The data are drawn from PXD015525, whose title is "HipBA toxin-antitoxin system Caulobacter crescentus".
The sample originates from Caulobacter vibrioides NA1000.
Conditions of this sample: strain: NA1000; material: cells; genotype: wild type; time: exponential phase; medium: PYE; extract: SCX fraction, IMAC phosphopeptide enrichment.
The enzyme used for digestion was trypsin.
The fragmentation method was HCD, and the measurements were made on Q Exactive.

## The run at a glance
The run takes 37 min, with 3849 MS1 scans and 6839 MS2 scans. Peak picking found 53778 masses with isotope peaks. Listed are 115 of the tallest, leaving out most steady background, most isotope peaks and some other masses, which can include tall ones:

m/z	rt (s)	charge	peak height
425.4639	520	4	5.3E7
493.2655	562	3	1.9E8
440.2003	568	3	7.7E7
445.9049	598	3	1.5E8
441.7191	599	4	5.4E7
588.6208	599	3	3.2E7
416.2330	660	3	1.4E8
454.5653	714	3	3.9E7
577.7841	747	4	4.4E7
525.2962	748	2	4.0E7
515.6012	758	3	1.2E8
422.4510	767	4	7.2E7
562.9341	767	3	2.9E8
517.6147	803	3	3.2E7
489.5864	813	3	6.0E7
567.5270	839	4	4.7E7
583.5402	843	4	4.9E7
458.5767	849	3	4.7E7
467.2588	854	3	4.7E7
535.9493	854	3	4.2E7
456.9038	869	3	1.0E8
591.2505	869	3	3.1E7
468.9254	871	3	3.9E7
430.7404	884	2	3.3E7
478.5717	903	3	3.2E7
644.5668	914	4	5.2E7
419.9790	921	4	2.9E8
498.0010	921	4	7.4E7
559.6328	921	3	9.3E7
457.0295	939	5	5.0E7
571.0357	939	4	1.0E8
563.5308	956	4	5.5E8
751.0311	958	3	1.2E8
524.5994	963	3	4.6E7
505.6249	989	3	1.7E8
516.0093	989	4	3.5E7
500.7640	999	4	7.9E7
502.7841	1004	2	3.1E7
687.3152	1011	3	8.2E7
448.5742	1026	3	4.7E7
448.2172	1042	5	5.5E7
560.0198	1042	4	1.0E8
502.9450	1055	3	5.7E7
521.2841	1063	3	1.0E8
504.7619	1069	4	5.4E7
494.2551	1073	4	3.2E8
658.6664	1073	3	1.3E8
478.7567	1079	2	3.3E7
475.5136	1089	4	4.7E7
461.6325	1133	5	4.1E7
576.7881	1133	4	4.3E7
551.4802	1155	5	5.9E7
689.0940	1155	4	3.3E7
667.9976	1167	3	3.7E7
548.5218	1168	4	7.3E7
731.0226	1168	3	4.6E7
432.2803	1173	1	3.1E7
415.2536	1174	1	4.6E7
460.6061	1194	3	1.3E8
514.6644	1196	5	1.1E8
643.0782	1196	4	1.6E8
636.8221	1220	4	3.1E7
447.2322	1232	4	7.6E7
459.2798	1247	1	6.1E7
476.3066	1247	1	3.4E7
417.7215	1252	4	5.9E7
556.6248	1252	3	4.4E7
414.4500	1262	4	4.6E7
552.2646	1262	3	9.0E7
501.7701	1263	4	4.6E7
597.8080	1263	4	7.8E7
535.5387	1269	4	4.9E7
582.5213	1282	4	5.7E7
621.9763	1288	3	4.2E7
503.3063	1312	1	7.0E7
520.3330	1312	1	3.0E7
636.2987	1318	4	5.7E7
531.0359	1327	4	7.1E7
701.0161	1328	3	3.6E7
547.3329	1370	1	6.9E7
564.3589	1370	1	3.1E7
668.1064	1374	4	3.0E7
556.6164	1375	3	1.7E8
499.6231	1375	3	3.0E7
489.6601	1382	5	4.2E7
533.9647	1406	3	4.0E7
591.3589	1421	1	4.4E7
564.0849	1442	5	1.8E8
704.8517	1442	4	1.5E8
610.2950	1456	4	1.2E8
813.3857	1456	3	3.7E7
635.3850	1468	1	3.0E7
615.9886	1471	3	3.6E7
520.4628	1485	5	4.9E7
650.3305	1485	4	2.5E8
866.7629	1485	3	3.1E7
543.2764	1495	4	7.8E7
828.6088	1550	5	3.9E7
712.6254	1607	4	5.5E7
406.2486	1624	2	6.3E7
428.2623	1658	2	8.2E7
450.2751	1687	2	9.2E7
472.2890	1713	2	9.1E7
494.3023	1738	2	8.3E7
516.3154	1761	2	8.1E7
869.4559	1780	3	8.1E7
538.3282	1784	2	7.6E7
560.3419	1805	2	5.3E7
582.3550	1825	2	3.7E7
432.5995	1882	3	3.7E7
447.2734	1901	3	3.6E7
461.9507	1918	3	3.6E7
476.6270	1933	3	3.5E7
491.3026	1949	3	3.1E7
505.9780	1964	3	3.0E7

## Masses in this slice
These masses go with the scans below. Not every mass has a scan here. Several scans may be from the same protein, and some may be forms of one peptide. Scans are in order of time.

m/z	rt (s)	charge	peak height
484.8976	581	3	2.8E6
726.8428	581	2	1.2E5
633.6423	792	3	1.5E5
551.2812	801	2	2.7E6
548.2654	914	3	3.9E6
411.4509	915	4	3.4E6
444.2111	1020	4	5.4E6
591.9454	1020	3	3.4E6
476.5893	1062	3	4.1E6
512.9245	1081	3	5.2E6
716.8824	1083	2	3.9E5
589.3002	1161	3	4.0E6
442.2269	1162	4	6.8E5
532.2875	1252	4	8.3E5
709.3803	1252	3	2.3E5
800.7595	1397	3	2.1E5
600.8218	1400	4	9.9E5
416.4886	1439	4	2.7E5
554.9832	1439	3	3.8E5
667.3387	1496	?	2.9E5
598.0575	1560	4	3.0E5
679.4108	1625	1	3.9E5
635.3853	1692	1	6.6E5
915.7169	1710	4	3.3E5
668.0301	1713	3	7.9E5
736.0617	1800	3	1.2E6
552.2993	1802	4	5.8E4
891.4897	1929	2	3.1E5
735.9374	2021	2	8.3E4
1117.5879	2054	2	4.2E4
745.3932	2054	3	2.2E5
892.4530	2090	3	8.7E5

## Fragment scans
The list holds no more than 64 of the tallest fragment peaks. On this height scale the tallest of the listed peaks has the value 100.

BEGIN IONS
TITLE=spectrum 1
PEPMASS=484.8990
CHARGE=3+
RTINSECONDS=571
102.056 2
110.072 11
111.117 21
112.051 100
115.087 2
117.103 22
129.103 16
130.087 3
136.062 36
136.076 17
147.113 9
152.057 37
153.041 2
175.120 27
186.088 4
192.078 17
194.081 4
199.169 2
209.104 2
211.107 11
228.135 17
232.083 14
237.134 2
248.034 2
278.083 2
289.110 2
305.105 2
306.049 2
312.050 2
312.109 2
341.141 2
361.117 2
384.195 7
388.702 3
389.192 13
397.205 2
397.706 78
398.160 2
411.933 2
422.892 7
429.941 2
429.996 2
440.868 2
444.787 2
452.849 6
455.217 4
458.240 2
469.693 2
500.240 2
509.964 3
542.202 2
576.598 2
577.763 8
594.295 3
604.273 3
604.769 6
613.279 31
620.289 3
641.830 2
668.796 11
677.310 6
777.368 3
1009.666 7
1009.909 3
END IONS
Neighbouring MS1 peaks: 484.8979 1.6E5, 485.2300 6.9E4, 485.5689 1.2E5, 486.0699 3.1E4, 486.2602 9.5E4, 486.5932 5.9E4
Annotation:
y6++ 397.706
y10++ 613.279
y1 175.120
b2 228.135
y6-NH3++ 389.192
H immonium 110.072
b2-NH3 211.107
y11-NH3++ 668.796
y9++ 577.763
y11++ 677.310
y10-NH3++ 604.769
y7++ 455.217
y10-H2O++ 604.273
internal PNHRD 620.289
y6-H2O++ 388.702
internal NMD 361.117
Peptide call: VQANMDPNHRDR - 0.98

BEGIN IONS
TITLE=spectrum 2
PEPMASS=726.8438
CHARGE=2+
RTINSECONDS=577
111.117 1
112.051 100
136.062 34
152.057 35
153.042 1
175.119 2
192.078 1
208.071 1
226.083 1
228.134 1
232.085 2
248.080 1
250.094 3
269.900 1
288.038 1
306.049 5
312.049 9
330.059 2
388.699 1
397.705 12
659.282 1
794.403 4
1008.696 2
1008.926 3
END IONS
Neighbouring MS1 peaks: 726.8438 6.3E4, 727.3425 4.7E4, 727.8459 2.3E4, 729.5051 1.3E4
Same neutral mass as scan 1, in a different charge state and at about the same time. The peaks in common include that scan's b2, y1 and y6++.
Annotation:
y6++ 397.705
y6 794.403
y1 175.119
y6-H2O++ 388.699
b6 659.282
b2 228.134
Peptide call: VQANMDPNHRDR - 0.90

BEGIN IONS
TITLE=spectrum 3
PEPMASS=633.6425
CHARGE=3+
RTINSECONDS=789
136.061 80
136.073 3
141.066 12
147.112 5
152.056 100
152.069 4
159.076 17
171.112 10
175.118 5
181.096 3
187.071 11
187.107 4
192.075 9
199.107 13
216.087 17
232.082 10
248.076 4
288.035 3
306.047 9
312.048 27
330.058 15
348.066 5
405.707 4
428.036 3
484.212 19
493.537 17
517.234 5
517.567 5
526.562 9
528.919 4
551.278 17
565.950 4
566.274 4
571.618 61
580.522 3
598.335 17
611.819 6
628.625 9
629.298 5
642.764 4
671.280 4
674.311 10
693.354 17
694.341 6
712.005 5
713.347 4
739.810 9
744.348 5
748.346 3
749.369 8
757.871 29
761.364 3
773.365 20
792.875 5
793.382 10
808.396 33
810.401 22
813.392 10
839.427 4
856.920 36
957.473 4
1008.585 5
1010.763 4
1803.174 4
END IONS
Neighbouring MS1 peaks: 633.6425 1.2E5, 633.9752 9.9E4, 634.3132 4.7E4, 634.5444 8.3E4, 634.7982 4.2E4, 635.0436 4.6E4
Annotation: no assignments
Peptide call: no peptide assigned

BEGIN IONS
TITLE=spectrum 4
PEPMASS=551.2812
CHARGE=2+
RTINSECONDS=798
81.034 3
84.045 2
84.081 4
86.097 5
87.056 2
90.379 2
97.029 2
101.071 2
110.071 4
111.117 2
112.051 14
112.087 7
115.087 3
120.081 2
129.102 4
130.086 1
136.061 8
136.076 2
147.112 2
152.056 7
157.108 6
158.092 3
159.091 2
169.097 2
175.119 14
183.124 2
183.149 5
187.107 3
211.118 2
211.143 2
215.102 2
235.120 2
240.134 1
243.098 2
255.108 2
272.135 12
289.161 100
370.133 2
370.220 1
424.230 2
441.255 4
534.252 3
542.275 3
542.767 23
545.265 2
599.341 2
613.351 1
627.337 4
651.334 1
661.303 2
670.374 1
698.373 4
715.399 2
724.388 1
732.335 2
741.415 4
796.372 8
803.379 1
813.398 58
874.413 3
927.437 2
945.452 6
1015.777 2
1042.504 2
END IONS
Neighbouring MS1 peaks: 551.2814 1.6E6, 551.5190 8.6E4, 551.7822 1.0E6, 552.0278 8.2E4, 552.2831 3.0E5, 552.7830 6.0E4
Annotation:
y2 289.161
b8 813.398
precursor-NH3++ 542.767
y1 175.119
y2-NH3 272.135
b8-NH3 796.372
R-NH3 immonium 112.087
y9 945.452
y1-H2O 157.108
b6 627.337
b7 698.373
b5 441.255
y8 874.413
y1-NH3 158.092
precursor-H2O++ 542.275
W immonium 159.091
b9 927.437
b2-NH3 211.118
y6 732.335
a6 599.341
N immonium 87.056
b5-NH3 424.230
y5 661.303
b4 370.220
y7 803.379
a7 670.374
Peptide call: RAAAAWADNR - 0.99

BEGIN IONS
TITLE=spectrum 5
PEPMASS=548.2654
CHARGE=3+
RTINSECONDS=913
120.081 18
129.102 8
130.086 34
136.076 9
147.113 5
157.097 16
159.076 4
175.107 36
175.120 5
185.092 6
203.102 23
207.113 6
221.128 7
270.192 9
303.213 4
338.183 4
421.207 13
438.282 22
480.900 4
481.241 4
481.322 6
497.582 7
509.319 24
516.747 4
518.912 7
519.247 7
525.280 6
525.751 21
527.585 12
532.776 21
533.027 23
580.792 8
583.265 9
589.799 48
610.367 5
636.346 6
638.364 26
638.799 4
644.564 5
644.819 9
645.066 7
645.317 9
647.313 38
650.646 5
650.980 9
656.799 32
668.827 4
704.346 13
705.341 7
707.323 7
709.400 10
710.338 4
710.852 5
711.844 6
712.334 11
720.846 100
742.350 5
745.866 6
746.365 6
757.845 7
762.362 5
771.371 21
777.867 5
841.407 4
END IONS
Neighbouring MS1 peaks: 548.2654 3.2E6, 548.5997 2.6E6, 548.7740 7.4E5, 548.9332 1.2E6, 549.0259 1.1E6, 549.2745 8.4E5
Annotation:
y11++ 720.846
y9++ 589.799
y10++ 647.313
a2 175.107
y1-NH3 130.086
b2 203.102
y12++ 771.371
F immonium 120.081
y11-NH3++ 712.334
y1-H2O 129.102
y9-H2O++ 580.792
y5 636.346
b2-H2O 185.092
y8++ 525.280
y11-H2O++ 711.844
y1 147.113
y12-H2O++ 762.362
y11+++ 480.900
y10-NH3++ 638.799
y2 303.213
Peptide call: TTFDEREQGFERK - 0.99

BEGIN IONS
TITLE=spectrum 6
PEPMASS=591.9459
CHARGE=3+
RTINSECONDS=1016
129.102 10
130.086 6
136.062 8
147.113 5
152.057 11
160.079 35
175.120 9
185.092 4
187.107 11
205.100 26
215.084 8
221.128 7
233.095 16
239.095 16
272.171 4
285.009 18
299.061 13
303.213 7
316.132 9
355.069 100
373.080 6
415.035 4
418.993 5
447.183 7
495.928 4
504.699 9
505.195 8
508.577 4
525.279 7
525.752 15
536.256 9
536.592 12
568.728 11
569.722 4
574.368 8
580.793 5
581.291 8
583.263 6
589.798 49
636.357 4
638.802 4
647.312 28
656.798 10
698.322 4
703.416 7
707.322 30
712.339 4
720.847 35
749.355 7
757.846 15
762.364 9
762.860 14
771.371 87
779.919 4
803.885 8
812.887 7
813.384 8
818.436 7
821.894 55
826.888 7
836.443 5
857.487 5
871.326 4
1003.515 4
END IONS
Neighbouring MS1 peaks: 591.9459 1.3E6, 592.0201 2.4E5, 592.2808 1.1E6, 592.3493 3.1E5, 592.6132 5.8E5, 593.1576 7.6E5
Against scan 5, the neutral mass is about 131.04 Da heavier. Recurring here: that scan's y1, y2, y8++, y9++, y10++, y11++ and y12++.
Annotation:
y12++ 771.371
y13++ 821.894
y9++ 589.798
y11++ 720.847
y10++ 647.312
a2 205.100
b2 233.095
y12-NH3++ 762.860
y1-H2O 129.102
y12-H2O++ 762.364
b3-H2O 316.132
y13-NH3++ 813.384
b2-H2O 215.084
y9-NH3++ 581.291
y2 303.213
y13-H2O++ 812.887
y8++ 525.279
y1-NH3 130.086
y1 147.113
y9-H2O++ 580.793
y10-NH3++ 638.802
y11-NH3++ 712.339
Peptide call: MTTFDEREQGFERK - 0.99

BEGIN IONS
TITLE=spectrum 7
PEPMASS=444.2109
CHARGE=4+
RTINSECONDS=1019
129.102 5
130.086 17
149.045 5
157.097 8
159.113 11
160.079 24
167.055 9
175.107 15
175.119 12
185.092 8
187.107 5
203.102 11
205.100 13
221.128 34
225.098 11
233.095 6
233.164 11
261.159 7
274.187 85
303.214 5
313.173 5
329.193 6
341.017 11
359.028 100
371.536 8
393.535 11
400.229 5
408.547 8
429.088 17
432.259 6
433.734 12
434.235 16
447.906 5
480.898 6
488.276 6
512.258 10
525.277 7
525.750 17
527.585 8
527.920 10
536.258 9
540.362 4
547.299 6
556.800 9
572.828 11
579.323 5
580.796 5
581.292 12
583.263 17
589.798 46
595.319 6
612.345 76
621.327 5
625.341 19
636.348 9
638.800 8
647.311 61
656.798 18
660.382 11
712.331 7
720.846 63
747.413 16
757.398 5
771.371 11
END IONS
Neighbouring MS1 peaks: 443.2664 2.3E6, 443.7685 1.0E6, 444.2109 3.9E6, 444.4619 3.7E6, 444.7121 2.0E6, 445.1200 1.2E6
Same neutral mass as scan 6, at another charge and at about the same time. Recurring here: scan 6's b2, y2, y8++, y9++, y10++, y11++ and y12++.
Annotation:
y11++ 720.846
y10++ 647.311
y9++ 589.798
y1-NH3 130.086
a2 205.100
y9+++ 393.535
y12++ 771.371
y5 636.348
y10-NH3++ 638.800
y11-NH3++ 712.331
y8++ 525.277
y11+++ 480.898
y3 432.259
b2 233.095
y1-H2O 129.102
y9-H2O++ 580.796
y2 303.214
y4 579.323
Peptide call: MTTFDEREQGFERK - 0.99
Probable second peptide in the scan: HSLFGPAR/2 at m/z 442.74, with y1 175.119, b2 225.098, y4 400.229, y5 547.299, y6 660.382, y7 747.413

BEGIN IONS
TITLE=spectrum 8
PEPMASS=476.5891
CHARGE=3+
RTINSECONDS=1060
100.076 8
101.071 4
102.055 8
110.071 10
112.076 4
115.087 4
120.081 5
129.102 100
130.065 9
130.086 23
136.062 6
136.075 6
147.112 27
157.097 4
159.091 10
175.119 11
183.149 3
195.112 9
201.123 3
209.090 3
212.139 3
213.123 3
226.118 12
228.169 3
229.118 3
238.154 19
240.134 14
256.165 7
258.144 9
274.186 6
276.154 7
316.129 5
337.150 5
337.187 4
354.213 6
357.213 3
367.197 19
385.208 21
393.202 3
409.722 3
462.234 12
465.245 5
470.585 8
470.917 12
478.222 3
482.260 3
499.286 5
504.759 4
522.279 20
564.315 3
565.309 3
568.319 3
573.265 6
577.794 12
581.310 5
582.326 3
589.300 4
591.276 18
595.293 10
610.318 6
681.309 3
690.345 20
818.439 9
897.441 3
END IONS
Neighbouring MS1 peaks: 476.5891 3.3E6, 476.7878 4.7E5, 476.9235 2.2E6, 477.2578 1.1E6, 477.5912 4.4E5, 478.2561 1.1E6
Annotation:
y1-H2O 129.102
y1 147.112
y1-NH3 130.086
b3 385.208
y5 690.345
y8++ 522.279
b3-H2O 367.197
b2-H2O 238.154
y4 591.276
y3 462.234
precursor-NH3+++ 470.917
y9-H2O++ 577.794
internal PQ 226.118
W immonium 159.091
y6 818.439
y2-H2O 258.144
precursor-H2O+++ 470.585
a1 100.076
E immonium 102.055
b2 256.165
y2 276.154
y4-H2O 573.265
b5 610.318
internal PQK 354.213
internal EW 316.129
Q immonium 101.071
a5 582.326
b4 482.260
a3 357.213
internal VE-CO 201.123
internal VE 229.118
y6++ 409.722
a2 228.169
Peptide call: [Formyl]-VKEPQKVEWEK - 0.85; alternatively anything else - 0.15

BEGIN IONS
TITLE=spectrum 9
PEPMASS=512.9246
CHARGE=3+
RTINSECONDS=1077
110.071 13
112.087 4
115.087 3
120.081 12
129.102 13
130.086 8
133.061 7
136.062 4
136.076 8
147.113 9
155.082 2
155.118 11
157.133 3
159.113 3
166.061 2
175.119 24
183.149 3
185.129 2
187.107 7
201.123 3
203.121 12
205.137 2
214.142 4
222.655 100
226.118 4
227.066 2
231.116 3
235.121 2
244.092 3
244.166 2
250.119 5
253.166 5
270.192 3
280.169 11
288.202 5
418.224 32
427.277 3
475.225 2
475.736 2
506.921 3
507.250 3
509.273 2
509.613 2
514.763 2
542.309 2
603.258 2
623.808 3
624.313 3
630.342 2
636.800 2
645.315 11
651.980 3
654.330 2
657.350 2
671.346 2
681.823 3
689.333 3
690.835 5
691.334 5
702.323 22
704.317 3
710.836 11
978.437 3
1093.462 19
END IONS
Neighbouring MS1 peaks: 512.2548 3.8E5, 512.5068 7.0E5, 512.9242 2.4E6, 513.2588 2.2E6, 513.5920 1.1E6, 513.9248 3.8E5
Annotation:
y3++ 222.655
y6++ 418.224
y1 175.119
b6 702.323
b9 1093.462
F immonium 120.081
a2 203.121
y10-NH3++ 645.315
y4++ 280.169
y11-NH3++ 710.836
y3-NH3++ 214.142
R-NH3 immonium 112.087
internal LR 270.192
b8 978.437
precursor-NH3+++ 507.250
b11++ 681.823
y3-NH3 427.277
b2 231.116
precursor-H2O+++ 506.921
y4-NH3 542.309
y5-NH3 671.346
y7++ 475.736
Peptide call: VMAREDFEDLRR - 0.99

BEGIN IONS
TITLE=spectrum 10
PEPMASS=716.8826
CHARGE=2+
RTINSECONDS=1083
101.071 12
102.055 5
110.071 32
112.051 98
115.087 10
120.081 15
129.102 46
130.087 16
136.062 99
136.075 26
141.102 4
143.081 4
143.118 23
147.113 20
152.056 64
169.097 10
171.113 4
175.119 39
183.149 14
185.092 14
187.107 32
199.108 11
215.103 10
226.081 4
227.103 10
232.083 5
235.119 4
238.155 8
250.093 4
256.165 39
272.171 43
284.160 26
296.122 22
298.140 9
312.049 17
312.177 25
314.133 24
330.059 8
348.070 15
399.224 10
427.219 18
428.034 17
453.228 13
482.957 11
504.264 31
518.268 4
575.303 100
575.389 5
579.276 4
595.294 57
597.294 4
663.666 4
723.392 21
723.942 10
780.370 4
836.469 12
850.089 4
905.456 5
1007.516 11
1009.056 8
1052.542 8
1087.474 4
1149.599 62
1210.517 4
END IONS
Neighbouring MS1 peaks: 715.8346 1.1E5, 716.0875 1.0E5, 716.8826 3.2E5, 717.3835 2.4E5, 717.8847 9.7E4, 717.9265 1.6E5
Annotation:
y10++ 575.303
y10 1149.599
y5 595.294
a3 256.165
y1 175.119
H immonium 110.071
b3 284.160
y2 312.177
internal PSE 314.133
internal PSE-H2O 296.122
y6 723.392
internal PSEI 427.219
b2 185.092
y7 836.469
y9 1052.542
E immonium 102.055
y9-NH3++ 518.268
b6-H2O 579.276
Peptide call: [Formyl]-VGVPSEIKPGEHR - 0.85; alternatively anything else - 0.15

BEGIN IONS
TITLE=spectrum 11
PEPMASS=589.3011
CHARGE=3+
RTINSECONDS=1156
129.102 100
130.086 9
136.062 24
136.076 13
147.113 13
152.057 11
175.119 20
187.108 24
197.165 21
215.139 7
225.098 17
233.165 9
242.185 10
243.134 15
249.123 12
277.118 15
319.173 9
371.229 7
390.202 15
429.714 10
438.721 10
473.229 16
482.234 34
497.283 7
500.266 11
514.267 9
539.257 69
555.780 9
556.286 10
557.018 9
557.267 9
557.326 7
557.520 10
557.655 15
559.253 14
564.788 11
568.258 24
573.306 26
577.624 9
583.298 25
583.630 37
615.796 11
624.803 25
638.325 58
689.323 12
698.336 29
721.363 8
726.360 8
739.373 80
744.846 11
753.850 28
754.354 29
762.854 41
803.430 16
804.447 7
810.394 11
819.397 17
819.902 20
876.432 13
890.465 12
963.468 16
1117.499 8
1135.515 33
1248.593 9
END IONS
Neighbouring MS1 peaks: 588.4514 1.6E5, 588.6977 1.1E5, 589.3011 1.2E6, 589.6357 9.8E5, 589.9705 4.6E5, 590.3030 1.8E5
Annotation:
y7 739.373
y5 539.257
y6 638.325
y14++ 762.854
precursor-NH3+++ 583.630
y4 482.234
y11 1135.515
y13++ 698.336
y14-H2O++ isotope 754.354
y14-H2O++ 753.850
y12++ 624.803
precursor-H2O+++ 583.298
y11++ 568.258
y15++ isotope 819.902
y1 175.119
internal SH 225.098
y15++ 819.397
b7 803.430
y9 963.468
y9-H2O++ 473.229
internal IEF 390.202
internal IE 243.134
internal EF 277.118
y11-H2O++ 559.253
Y immonium 136.076
y8 876.432
b8 890.465
internal EF-CO 249.123
y13-H2O++ 689.323
b10++ 564.788
y12-H2O++ 615.796
y15-H2O++ 810.394
b10-H2O++ isotope 556.286
b2 242.185
y8++ 438.721
y8-H2O++ 429.714
b10-H2O++ 555.780
y12 1248.593
y3 319.173
b9++ 514.267
y7-H2O 721.363
y11-H2O 1117.499
internal IE-CO 215.139
b3 371.229
Peptide call: KIEFIGDSHTVGYGSR - 0.99

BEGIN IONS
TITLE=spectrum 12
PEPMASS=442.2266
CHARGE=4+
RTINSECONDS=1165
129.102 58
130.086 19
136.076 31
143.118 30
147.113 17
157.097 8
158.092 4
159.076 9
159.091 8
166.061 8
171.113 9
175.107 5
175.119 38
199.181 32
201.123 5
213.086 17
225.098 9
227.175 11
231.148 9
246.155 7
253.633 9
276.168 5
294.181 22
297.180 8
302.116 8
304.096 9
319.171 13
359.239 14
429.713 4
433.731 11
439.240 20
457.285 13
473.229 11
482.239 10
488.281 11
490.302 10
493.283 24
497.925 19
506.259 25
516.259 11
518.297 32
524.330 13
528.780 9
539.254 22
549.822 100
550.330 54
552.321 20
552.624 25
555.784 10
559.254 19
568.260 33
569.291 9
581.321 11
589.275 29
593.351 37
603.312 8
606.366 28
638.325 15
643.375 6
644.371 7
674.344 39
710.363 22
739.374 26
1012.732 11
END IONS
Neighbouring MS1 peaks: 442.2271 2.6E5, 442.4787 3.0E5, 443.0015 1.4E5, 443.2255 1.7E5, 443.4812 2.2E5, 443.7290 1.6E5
Same neutral mass as scan 11, in a different charge state and at about the same time. Recurring here: scan 11's y1, y3, y4, y5, y6, y7 and y11++.
Annotation:
y1 175.119
y11++ 568.260
b4 518.297
Y immonium 136.076
y7 739.374
y5 539.254
y11-H2O++ 559.254
y6 638.325
y3 319.171
y9-H2O++ 473.229
y4 482.239
a4 490.302
b10-H2O++ 555.784
y1-NH3 158.092
y8-H2O++ 429.713
Peptide call: KIEFIGDSHTVGYGSR - 0.99

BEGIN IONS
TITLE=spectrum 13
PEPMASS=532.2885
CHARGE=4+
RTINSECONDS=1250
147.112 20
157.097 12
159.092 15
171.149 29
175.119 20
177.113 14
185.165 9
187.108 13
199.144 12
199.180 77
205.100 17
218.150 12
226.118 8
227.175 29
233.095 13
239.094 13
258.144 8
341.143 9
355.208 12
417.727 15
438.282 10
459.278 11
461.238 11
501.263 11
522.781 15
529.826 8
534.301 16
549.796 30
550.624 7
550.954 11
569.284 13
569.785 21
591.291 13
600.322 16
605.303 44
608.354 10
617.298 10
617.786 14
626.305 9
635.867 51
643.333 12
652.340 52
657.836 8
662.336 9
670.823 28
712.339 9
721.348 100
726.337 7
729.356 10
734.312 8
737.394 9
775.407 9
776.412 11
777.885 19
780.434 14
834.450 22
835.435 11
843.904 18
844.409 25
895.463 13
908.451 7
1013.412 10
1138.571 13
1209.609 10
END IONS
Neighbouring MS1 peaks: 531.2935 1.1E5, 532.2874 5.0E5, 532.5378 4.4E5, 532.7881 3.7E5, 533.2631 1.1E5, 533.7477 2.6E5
Annotation:
y10++ 549.796
a2 171.149
y15++ isotope 844.409
y1 147.112
y15++ 843.904
y11++ 600.322
W immonium 159.092
b2 199.144
y17+++ 643.333
y2-H2O 258.144
y12++ 657.836
Peptide call: VVIKGEWDTPAQRLDAAEK - 0.90

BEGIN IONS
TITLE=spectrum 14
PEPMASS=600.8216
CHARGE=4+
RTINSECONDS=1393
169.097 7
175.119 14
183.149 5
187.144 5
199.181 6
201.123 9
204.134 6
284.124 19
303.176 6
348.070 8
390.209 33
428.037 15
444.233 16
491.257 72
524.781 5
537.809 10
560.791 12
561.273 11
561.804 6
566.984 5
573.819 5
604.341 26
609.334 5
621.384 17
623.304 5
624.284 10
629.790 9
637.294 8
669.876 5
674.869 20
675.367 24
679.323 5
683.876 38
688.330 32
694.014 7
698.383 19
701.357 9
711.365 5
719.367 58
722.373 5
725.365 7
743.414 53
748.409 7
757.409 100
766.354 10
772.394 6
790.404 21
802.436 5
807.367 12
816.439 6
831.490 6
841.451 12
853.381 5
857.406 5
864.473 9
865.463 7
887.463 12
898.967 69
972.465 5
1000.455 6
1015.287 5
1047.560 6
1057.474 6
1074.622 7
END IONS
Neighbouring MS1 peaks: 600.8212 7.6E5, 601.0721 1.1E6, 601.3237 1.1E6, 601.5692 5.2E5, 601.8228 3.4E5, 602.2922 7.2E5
Annotation:
b13++ 757.409
y4 491.257
b16++ 898.967
y6 719.367
b12++ 683.876
y3 390.209
y5 604.341
b12-NH3++ 675.367
y7 790.404
b12-H2O++ 674.869
b6 698.383
internal PAD 284.124
y8++ 444.233
y1 175.119
b15++ 841.451
y8 887.463
internal SI 201.123
y6-H2O 701.357
y19+++ 725.365
internal PA 169.097
b13-H2O++ 748.409
y7-H2O 772.394
a2 199.181
y2 303.176
Peptide call: LLAERDQRPSISFPADLTSQR - 0.99

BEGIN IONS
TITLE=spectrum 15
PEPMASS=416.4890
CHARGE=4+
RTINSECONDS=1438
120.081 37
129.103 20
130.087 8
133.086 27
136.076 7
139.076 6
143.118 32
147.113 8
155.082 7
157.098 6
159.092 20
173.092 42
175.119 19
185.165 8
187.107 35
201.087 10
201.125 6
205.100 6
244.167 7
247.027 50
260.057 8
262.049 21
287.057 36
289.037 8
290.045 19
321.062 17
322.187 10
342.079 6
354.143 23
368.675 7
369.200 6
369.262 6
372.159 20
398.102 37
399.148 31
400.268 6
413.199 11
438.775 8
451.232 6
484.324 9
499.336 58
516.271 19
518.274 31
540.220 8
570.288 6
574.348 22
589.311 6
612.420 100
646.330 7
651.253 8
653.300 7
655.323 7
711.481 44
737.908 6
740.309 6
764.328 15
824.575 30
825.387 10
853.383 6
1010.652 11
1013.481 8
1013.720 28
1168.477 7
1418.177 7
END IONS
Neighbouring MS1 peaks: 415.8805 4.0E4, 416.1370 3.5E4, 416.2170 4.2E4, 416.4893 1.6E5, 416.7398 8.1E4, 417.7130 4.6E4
Annotation:
y5 612.420
y4 499.336
y6 711.481
a2 143.118
y7 824.575
internal TDH 354.143
y1-H2O 129.103
W immonium 159.092
y8 1010.652
y1-NH3 130.087
internal TDHW 540.220
y1 147.113
b6 653.300
y2 244.167
internal LVR 369.262
y3 400.268
y12-H2O++ 737.908
Peptide call: VAETDHWLVLVRPK - 0.99
Probable second peptide in the scan: RFVDAGFEFR/3 at m/z 415.21, with y1 175.119, y2 322.187, y3 451.232, b4 518.274, b5 589.311, b6 646.330, y5 655.323

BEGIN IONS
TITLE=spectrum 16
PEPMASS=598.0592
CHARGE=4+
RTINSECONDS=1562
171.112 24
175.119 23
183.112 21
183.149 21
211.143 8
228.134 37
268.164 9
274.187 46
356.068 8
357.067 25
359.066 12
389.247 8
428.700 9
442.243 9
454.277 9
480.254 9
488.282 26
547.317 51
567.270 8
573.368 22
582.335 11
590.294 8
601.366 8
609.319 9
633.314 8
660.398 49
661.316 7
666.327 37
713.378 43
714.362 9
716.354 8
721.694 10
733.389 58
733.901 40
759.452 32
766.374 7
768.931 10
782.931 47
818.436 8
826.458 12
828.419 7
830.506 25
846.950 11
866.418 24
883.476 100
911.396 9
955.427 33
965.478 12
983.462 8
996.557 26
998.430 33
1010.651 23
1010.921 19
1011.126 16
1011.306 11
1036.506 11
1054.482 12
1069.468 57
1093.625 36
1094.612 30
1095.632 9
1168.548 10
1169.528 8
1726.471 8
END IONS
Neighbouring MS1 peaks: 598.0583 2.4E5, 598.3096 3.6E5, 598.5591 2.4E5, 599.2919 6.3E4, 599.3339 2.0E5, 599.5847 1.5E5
Annotation:
y8 883.476
y10++ 547.317
y6 713.378
b3 228.134
y10 1093.625
y9 996.557
y7 826.458
y5 582.335
internal PLG 268.164
y4 454.277
y8++ 442.243
Peptide call: GAVASFRGDSYANPLGLMQHVAK - 0.90

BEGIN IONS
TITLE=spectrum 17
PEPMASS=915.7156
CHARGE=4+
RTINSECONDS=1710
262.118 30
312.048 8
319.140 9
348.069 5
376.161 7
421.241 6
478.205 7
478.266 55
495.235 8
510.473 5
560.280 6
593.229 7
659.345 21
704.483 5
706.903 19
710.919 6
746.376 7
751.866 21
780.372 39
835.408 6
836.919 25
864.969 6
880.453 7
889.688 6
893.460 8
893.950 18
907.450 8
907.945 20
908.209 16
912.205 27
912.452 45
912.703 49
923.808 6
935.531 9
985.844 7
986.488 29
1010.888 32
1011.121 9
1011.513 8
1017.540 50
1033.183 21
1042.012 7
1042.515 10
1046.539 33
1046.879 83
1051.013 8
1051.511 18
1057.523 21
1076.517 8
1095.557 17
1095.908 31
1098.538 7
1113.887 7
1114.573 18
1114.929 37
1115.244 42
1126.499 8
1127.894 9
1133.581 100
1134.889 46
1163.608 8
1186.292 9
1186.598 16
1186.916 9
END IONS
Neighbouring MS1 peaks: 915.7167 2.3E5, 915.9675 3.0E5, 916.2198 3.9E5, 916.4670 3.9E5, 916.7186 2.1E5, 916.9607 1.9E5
Annotation:
y33+++ 1133.581
y30+++ isotope 1046.879
y29+++ 1017.540
y15++ 780.372
y30+++ 1046.539
b2 262.118
y19++ 986.488
y16++ 836.919
y6 659.345
y14++ 751.866
y32+++ 1114.573
y31+++ 1095.557
y20-NH3++ isotope 1042.515
b3 319.140
b23++ 1163.608
y17++ 893.460
b6-NH3 593.229
y20-NH3++ 1042.012
y21-NH3++ 1098.538
b4 376.161
Peptide call: NFGGFSPSVARVDLIQGEILGPATDRSTDANPTTR - 0.90

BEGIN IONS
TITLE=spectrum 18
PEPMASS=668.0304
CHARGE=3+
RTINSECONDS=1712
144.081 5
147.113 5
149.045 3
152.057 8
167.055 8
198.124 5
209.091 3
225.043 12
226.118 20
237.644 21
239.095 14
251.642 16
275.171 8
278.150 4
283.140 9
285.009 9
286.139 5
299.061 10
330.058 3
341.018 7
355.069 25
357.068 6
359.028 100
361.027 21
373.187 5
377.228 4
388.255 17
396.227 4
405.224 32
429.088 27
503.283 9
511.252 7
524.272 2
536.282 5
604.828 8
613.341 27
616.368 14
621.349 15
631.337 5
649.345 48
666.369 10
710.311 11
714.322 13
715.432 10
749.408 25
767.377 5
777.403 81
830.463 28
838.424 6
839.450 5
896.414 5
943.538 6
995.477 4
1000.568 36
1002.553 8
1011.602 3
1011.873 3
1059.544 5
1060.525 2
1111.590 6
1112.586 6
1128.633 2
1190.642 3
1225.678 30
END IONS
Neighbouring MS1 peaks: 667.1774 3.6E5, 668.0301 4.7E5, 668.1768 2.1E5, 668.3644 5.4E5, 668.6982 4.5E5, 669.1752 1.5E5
Annotation:
b6 777.403
b5 649.345
y10 1000.568
b3 405.224
y12 1225.678
y8 830.463
y12++ 613.341
a6 749.408
internal QP 226.118
y4 388.255
b4++ 251.642
a5 621.349
y6 616.368
y7 715.432
y5 503.283
internal PQG 283.140
y12-NH3++ 604.828
y3 275.171
internal PQGLD 511.252
y9 943.538
y11-NH3 isotope 1112.586
y11-NH3 1111.590
internal PFQ 373.187
internal GLD 286.139
internal QP-CO 198.124
b2-NH3++ 144.081
y1 147.113
b9 1059.544
b5-H2O 631.337
a3 377.228
internal PQGL 396.227
y11 1128.633
Peptide call: RFTPFQPQGLDVIDLGAK - 0.99

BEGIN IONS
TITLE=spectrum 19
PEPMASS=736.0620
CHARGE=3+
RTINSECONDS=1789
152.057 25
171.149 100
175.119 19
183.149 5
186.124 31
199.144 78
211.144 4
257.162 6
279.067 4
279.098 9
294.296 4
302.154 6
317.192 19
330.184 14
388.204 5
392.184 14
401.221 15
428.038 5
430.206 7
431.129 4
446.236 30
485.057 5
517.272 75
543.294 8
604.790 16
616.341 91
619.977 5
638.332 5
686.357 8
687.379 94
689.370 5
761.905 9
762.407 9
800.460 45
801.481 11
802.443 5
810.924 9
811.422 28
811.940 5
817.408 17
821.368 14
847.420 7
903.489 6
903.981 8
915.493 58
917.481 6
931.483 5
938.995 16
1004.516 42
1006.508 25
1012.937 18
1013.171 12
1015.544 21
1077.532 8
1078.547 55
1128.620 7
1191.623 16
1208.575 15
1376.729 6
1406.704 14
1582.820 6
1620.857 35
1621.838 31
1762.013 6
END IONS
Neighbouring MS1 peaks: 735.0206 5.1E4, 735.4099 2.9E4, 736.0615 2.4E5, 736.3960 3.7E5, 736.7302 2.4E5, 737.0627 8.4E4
Annotation:
a2 171.149
y7 687.379
y6 616.341
b2 199.144
y5 517.272
y9 915.493
y10 1078.547
y8 800.460
y19++ 1004.516
y15 1620.857
internal GK 186.124
y4 446.236
b10 1015.544
y3 317.192
y1 175.119
y18++ 938.995
y11 1191.623
b4 401.221
b3 330.184
internal IYD 392.184
b13 1406.704
y14++ 762.407
y15++ 810.924
internal YD 279.098
internal PFGQI 543.294
internal PFGQ 430.206
b11 1128.620
internal VMA 302.154
y13 1376.729
internal AGK 257.162
y17++ 903.489
internal MAGK 388.204
Peptide call: VVMAGKPFGQIYDLAVAEAAR - 0.99

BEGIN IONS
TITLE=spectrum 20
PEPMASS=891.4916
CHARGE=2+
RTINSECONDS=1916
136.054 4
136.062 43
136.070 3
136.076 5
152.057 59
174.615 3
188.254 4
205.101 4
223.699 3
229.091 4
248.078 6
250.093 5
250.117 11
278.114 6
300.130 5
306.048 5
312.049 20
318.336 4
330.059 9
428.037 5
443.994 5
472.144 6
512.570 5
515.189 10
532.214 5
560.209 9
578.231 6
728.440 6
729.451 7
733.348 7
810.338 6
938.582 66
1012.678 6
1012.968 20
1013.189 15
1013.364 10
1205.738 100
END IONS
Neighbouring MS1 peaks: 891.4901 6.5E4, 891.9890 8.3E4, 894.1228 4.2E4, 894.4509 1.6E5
Annotation:
y11 1205.738
y8 938.582
a2 250.117
b6-NH3 560.209
b2 278.114
y6 728.440
internal NGGA 300.130
Y immonium 136.076
internal NGG 229.091
Peptide call: NYNGGAPGLPLPVLFPR - 0.40; alternatively anything else - 0.60

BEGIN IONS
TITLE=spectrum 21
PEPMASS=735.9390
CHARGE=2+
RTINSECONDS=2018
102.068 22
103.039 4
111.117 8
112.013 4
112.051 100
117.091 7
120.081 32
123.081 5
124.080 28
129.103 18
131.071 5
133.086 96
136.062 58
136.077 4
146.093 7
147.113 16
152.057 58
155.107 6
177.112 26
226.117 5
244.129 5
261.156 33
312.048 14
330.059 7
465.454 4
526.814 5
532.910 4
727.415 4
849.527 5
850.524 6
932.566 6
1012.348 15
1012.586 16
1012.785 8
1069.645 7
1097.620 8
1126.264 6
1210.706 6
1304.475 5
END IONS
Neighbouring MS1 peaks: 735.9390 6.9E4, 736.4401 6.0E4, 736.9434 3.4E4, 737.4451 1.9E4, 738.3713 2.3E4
Annotation: no assignments
Peptide call: none found

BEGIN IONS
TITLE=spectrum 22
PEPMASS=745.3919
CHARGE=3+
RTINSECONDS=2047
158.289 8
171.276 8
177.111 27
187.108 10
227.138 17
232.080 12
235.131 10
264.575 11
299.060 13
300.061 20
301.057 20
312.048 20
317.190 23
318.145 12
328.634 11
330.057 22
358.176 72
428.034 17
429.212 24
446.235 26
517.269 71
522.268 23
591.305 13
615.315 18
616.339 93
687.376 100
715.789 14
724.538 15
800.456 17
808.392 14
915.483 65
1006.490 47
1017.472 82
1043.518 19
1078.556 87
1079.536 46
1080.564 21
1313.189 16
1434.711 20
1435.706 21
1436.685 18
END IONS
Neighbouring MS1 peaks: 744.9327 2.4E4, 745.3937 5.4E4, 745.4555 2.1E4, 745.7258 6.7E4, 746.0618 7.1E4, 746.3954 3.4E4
Relative to scan 19, this peptide measures about 27.99 Da heavier. Shared peaks include that scan's y3, y4, y5, y6, y7, y8 and y10. Moved by the same mass: that scan's b2 to 227.138, b3 to 358.176, b4 to 429.212, b10 to 1043.518, b13 to 1434.711.
Annotation:
y7 687.376
y6 616.339
y10 1078.556
b3 358.176
y5 517.269
b9 915.483
y4 446.235
b4 429.212
y3 317.190
b10++ 522.268
b13 isotope 1435.706
b13 1434.711
b10 1043.518
y8 800.456
b2 227.138
Peptide call: [Formyl]-VVMAGKPFGQIYDLAVAEAAR - 0.90

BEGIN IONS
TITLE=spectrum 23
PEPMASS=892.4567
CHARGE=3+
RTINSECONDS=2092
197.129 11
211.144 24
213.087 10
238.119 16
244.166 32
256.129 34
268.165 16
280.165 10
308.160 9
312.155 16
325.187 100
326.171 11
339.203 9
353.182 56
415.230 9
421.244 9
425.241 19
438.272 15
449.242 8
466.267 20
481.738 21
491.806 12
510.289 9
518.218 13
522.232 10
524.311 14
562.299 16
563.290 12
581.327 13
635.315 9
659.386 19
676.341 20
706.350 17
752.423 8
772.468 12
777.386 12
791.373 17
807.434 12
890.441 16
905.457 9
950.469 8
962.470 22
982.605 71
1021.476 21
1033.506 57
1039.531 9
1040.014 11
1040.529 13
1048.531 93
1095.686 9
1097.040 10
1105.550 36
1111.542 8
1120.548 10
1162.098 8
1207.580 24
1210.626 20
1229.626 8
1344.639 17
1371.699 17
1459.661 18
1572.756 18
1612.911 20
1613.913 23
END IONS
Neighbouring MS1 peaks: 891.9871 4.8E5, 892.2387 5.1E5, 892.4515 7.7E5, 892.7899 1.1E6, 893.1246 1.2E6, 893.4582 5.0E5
Annotation: no assignments
Peptide call: unidentified

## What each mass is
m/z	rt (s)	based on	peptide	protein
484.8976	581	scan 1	VQANMDPNHRDR	prfC
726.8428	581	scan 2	VQANMDPNHRDR	prfC
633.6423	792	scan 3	unknown	-
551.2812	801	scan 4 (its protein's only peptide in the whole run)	RAAAAWADNR	3-ketoacyl-CoA thiolase (A0A0H3C565) (rests on one peptide)
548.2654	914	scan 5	TTFDEREQGFERK	DUF1476 domain-containing protein (A0A0H3CAW0)
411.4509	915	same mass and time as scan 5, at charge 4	TTFDEREQGFERK	DUF1476 domain-containing protein (A0A0H3CAW0)
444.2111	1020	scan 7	MTTFDEREQGFERK	DUF1476 domain-containing protein (A0A0H3CAW0)
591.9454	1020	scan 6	MTTFDEREQGFERK	DUF1476 domain-containing protein (A0A0H3CAW0)
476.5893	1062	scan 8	[Formyl]-VKEPQKVEWEK	Alanine dehydrogenase (A0A0H3CC84)
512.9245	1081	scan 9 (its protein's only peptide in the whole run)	VMAREDFEDLRR	CsgG-related curli protein (A0A0H3C7C9) (rests on one peptide)
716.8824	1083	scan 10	[Formyl]-VGVPSEIKPGEHR	Alanine dehydrogenase (A0A0H3CC84)
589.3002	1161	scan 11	KIEFIGDSHTVGYGSR	Endoglucanase E (A0A0H3CAX0)
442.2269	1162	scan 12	KIEFIGDSHTVGYGSR	Endoglucanase E (A0A0H3CAX0)
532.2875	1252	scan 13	VVIKGEWDTPAQRLDAAEK	mfd
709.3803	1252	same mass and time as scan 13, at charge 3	VVIKGEWDTPAQRLDAAEK	mfd
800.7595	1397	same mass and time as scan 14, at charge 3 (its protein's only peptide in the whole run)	LLAERDQRPSISFPADLTSQR	rsaE (rests on one peptide)
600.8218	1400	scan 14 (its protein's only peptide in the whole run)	LLAERDQRPSISFPADLTSQR	rsaE (rests on one peptide)
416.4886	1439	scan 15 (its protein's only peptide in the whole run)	VAETDHWLVLVRPK	Histidine triad (HIT) hydrolase (A0A0H3C7E5) (rests on one peptide)
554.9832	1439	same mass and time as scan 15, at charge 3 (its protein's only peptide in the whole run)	VAETDHWLVLVRPK	Histidine triad (HIT) hydrolase (A0A0H3C7E5) (rests on one peptide)
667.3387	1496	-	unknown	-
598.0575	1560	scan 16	GAVASFRGDSYANPLGLMQHVAK	mfd
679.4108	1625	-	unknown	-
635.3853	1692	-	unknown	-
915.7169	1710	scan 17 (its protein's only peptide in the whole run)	NFGGFSPSVARVDLIQGEILGPATDRSTDANPTTR	Phosphoesterase (A0A0H3C7I9) (rests on one peptide)
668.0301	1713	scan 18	RFTPFQPQGLDVIDLGAK	mfd
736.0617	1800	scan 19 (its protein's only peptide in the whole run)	VVMAGKPFGQIYDLAVAEAAR	HAD superfamily sugar phosphatase (A0A0H3C7P2) (rests on one peptide)
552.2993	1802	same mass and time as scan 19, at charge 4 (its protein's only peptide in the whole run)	VVMAGKPFGQIYDLAVAEAAR	HAD superfamily sugar phosphatase (A0A0H3C7P2) (rests on one peptide)
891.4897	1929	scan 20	NYNGGAPGLPLPVLFPR (only a guess)	Endoglucanase E (A0A0H3CAX0), if the peptide is right
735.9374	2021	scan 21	unknown	-
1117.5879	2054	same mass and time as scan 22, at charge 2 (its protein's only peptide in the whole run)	[Formyl]-VVMAGKPFGQIYDLAVAEAAR	HAD superfamily sugar phosphatase (A0A0H3C7P2) (rests on one peptide)
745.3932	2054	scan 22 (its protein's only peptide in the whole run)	[Formyl]-VVMAGKPFGQIYDLAVAEAAR	HAD superfamily sugar phosphatase (A0A0H3C7P2) (rests on one peptide)
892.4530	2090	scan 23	unknown	-

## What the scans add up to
- Scans 5, 6 and 7: 2 peptides of DUF1476 domain-containing protein (CCNA_02575, A0A0H3CAW0). These scans cover residues 1-14 of its 104 residues.
- Scans 8 and 10: 2 peptides of Alanine dehydrogenase (CCNA_03689, A0A0H3CC84). These scans cover residues 3-15 and 74-84 of its 370 residues.
- Scans 13, 16 and 18: 3 peptides of Transcription-repair-coupling factor (mfd, A0A0H3C9F5). These scans cover residues 342-359, 1091-1113 and 1126-1144 of its 1155 residues.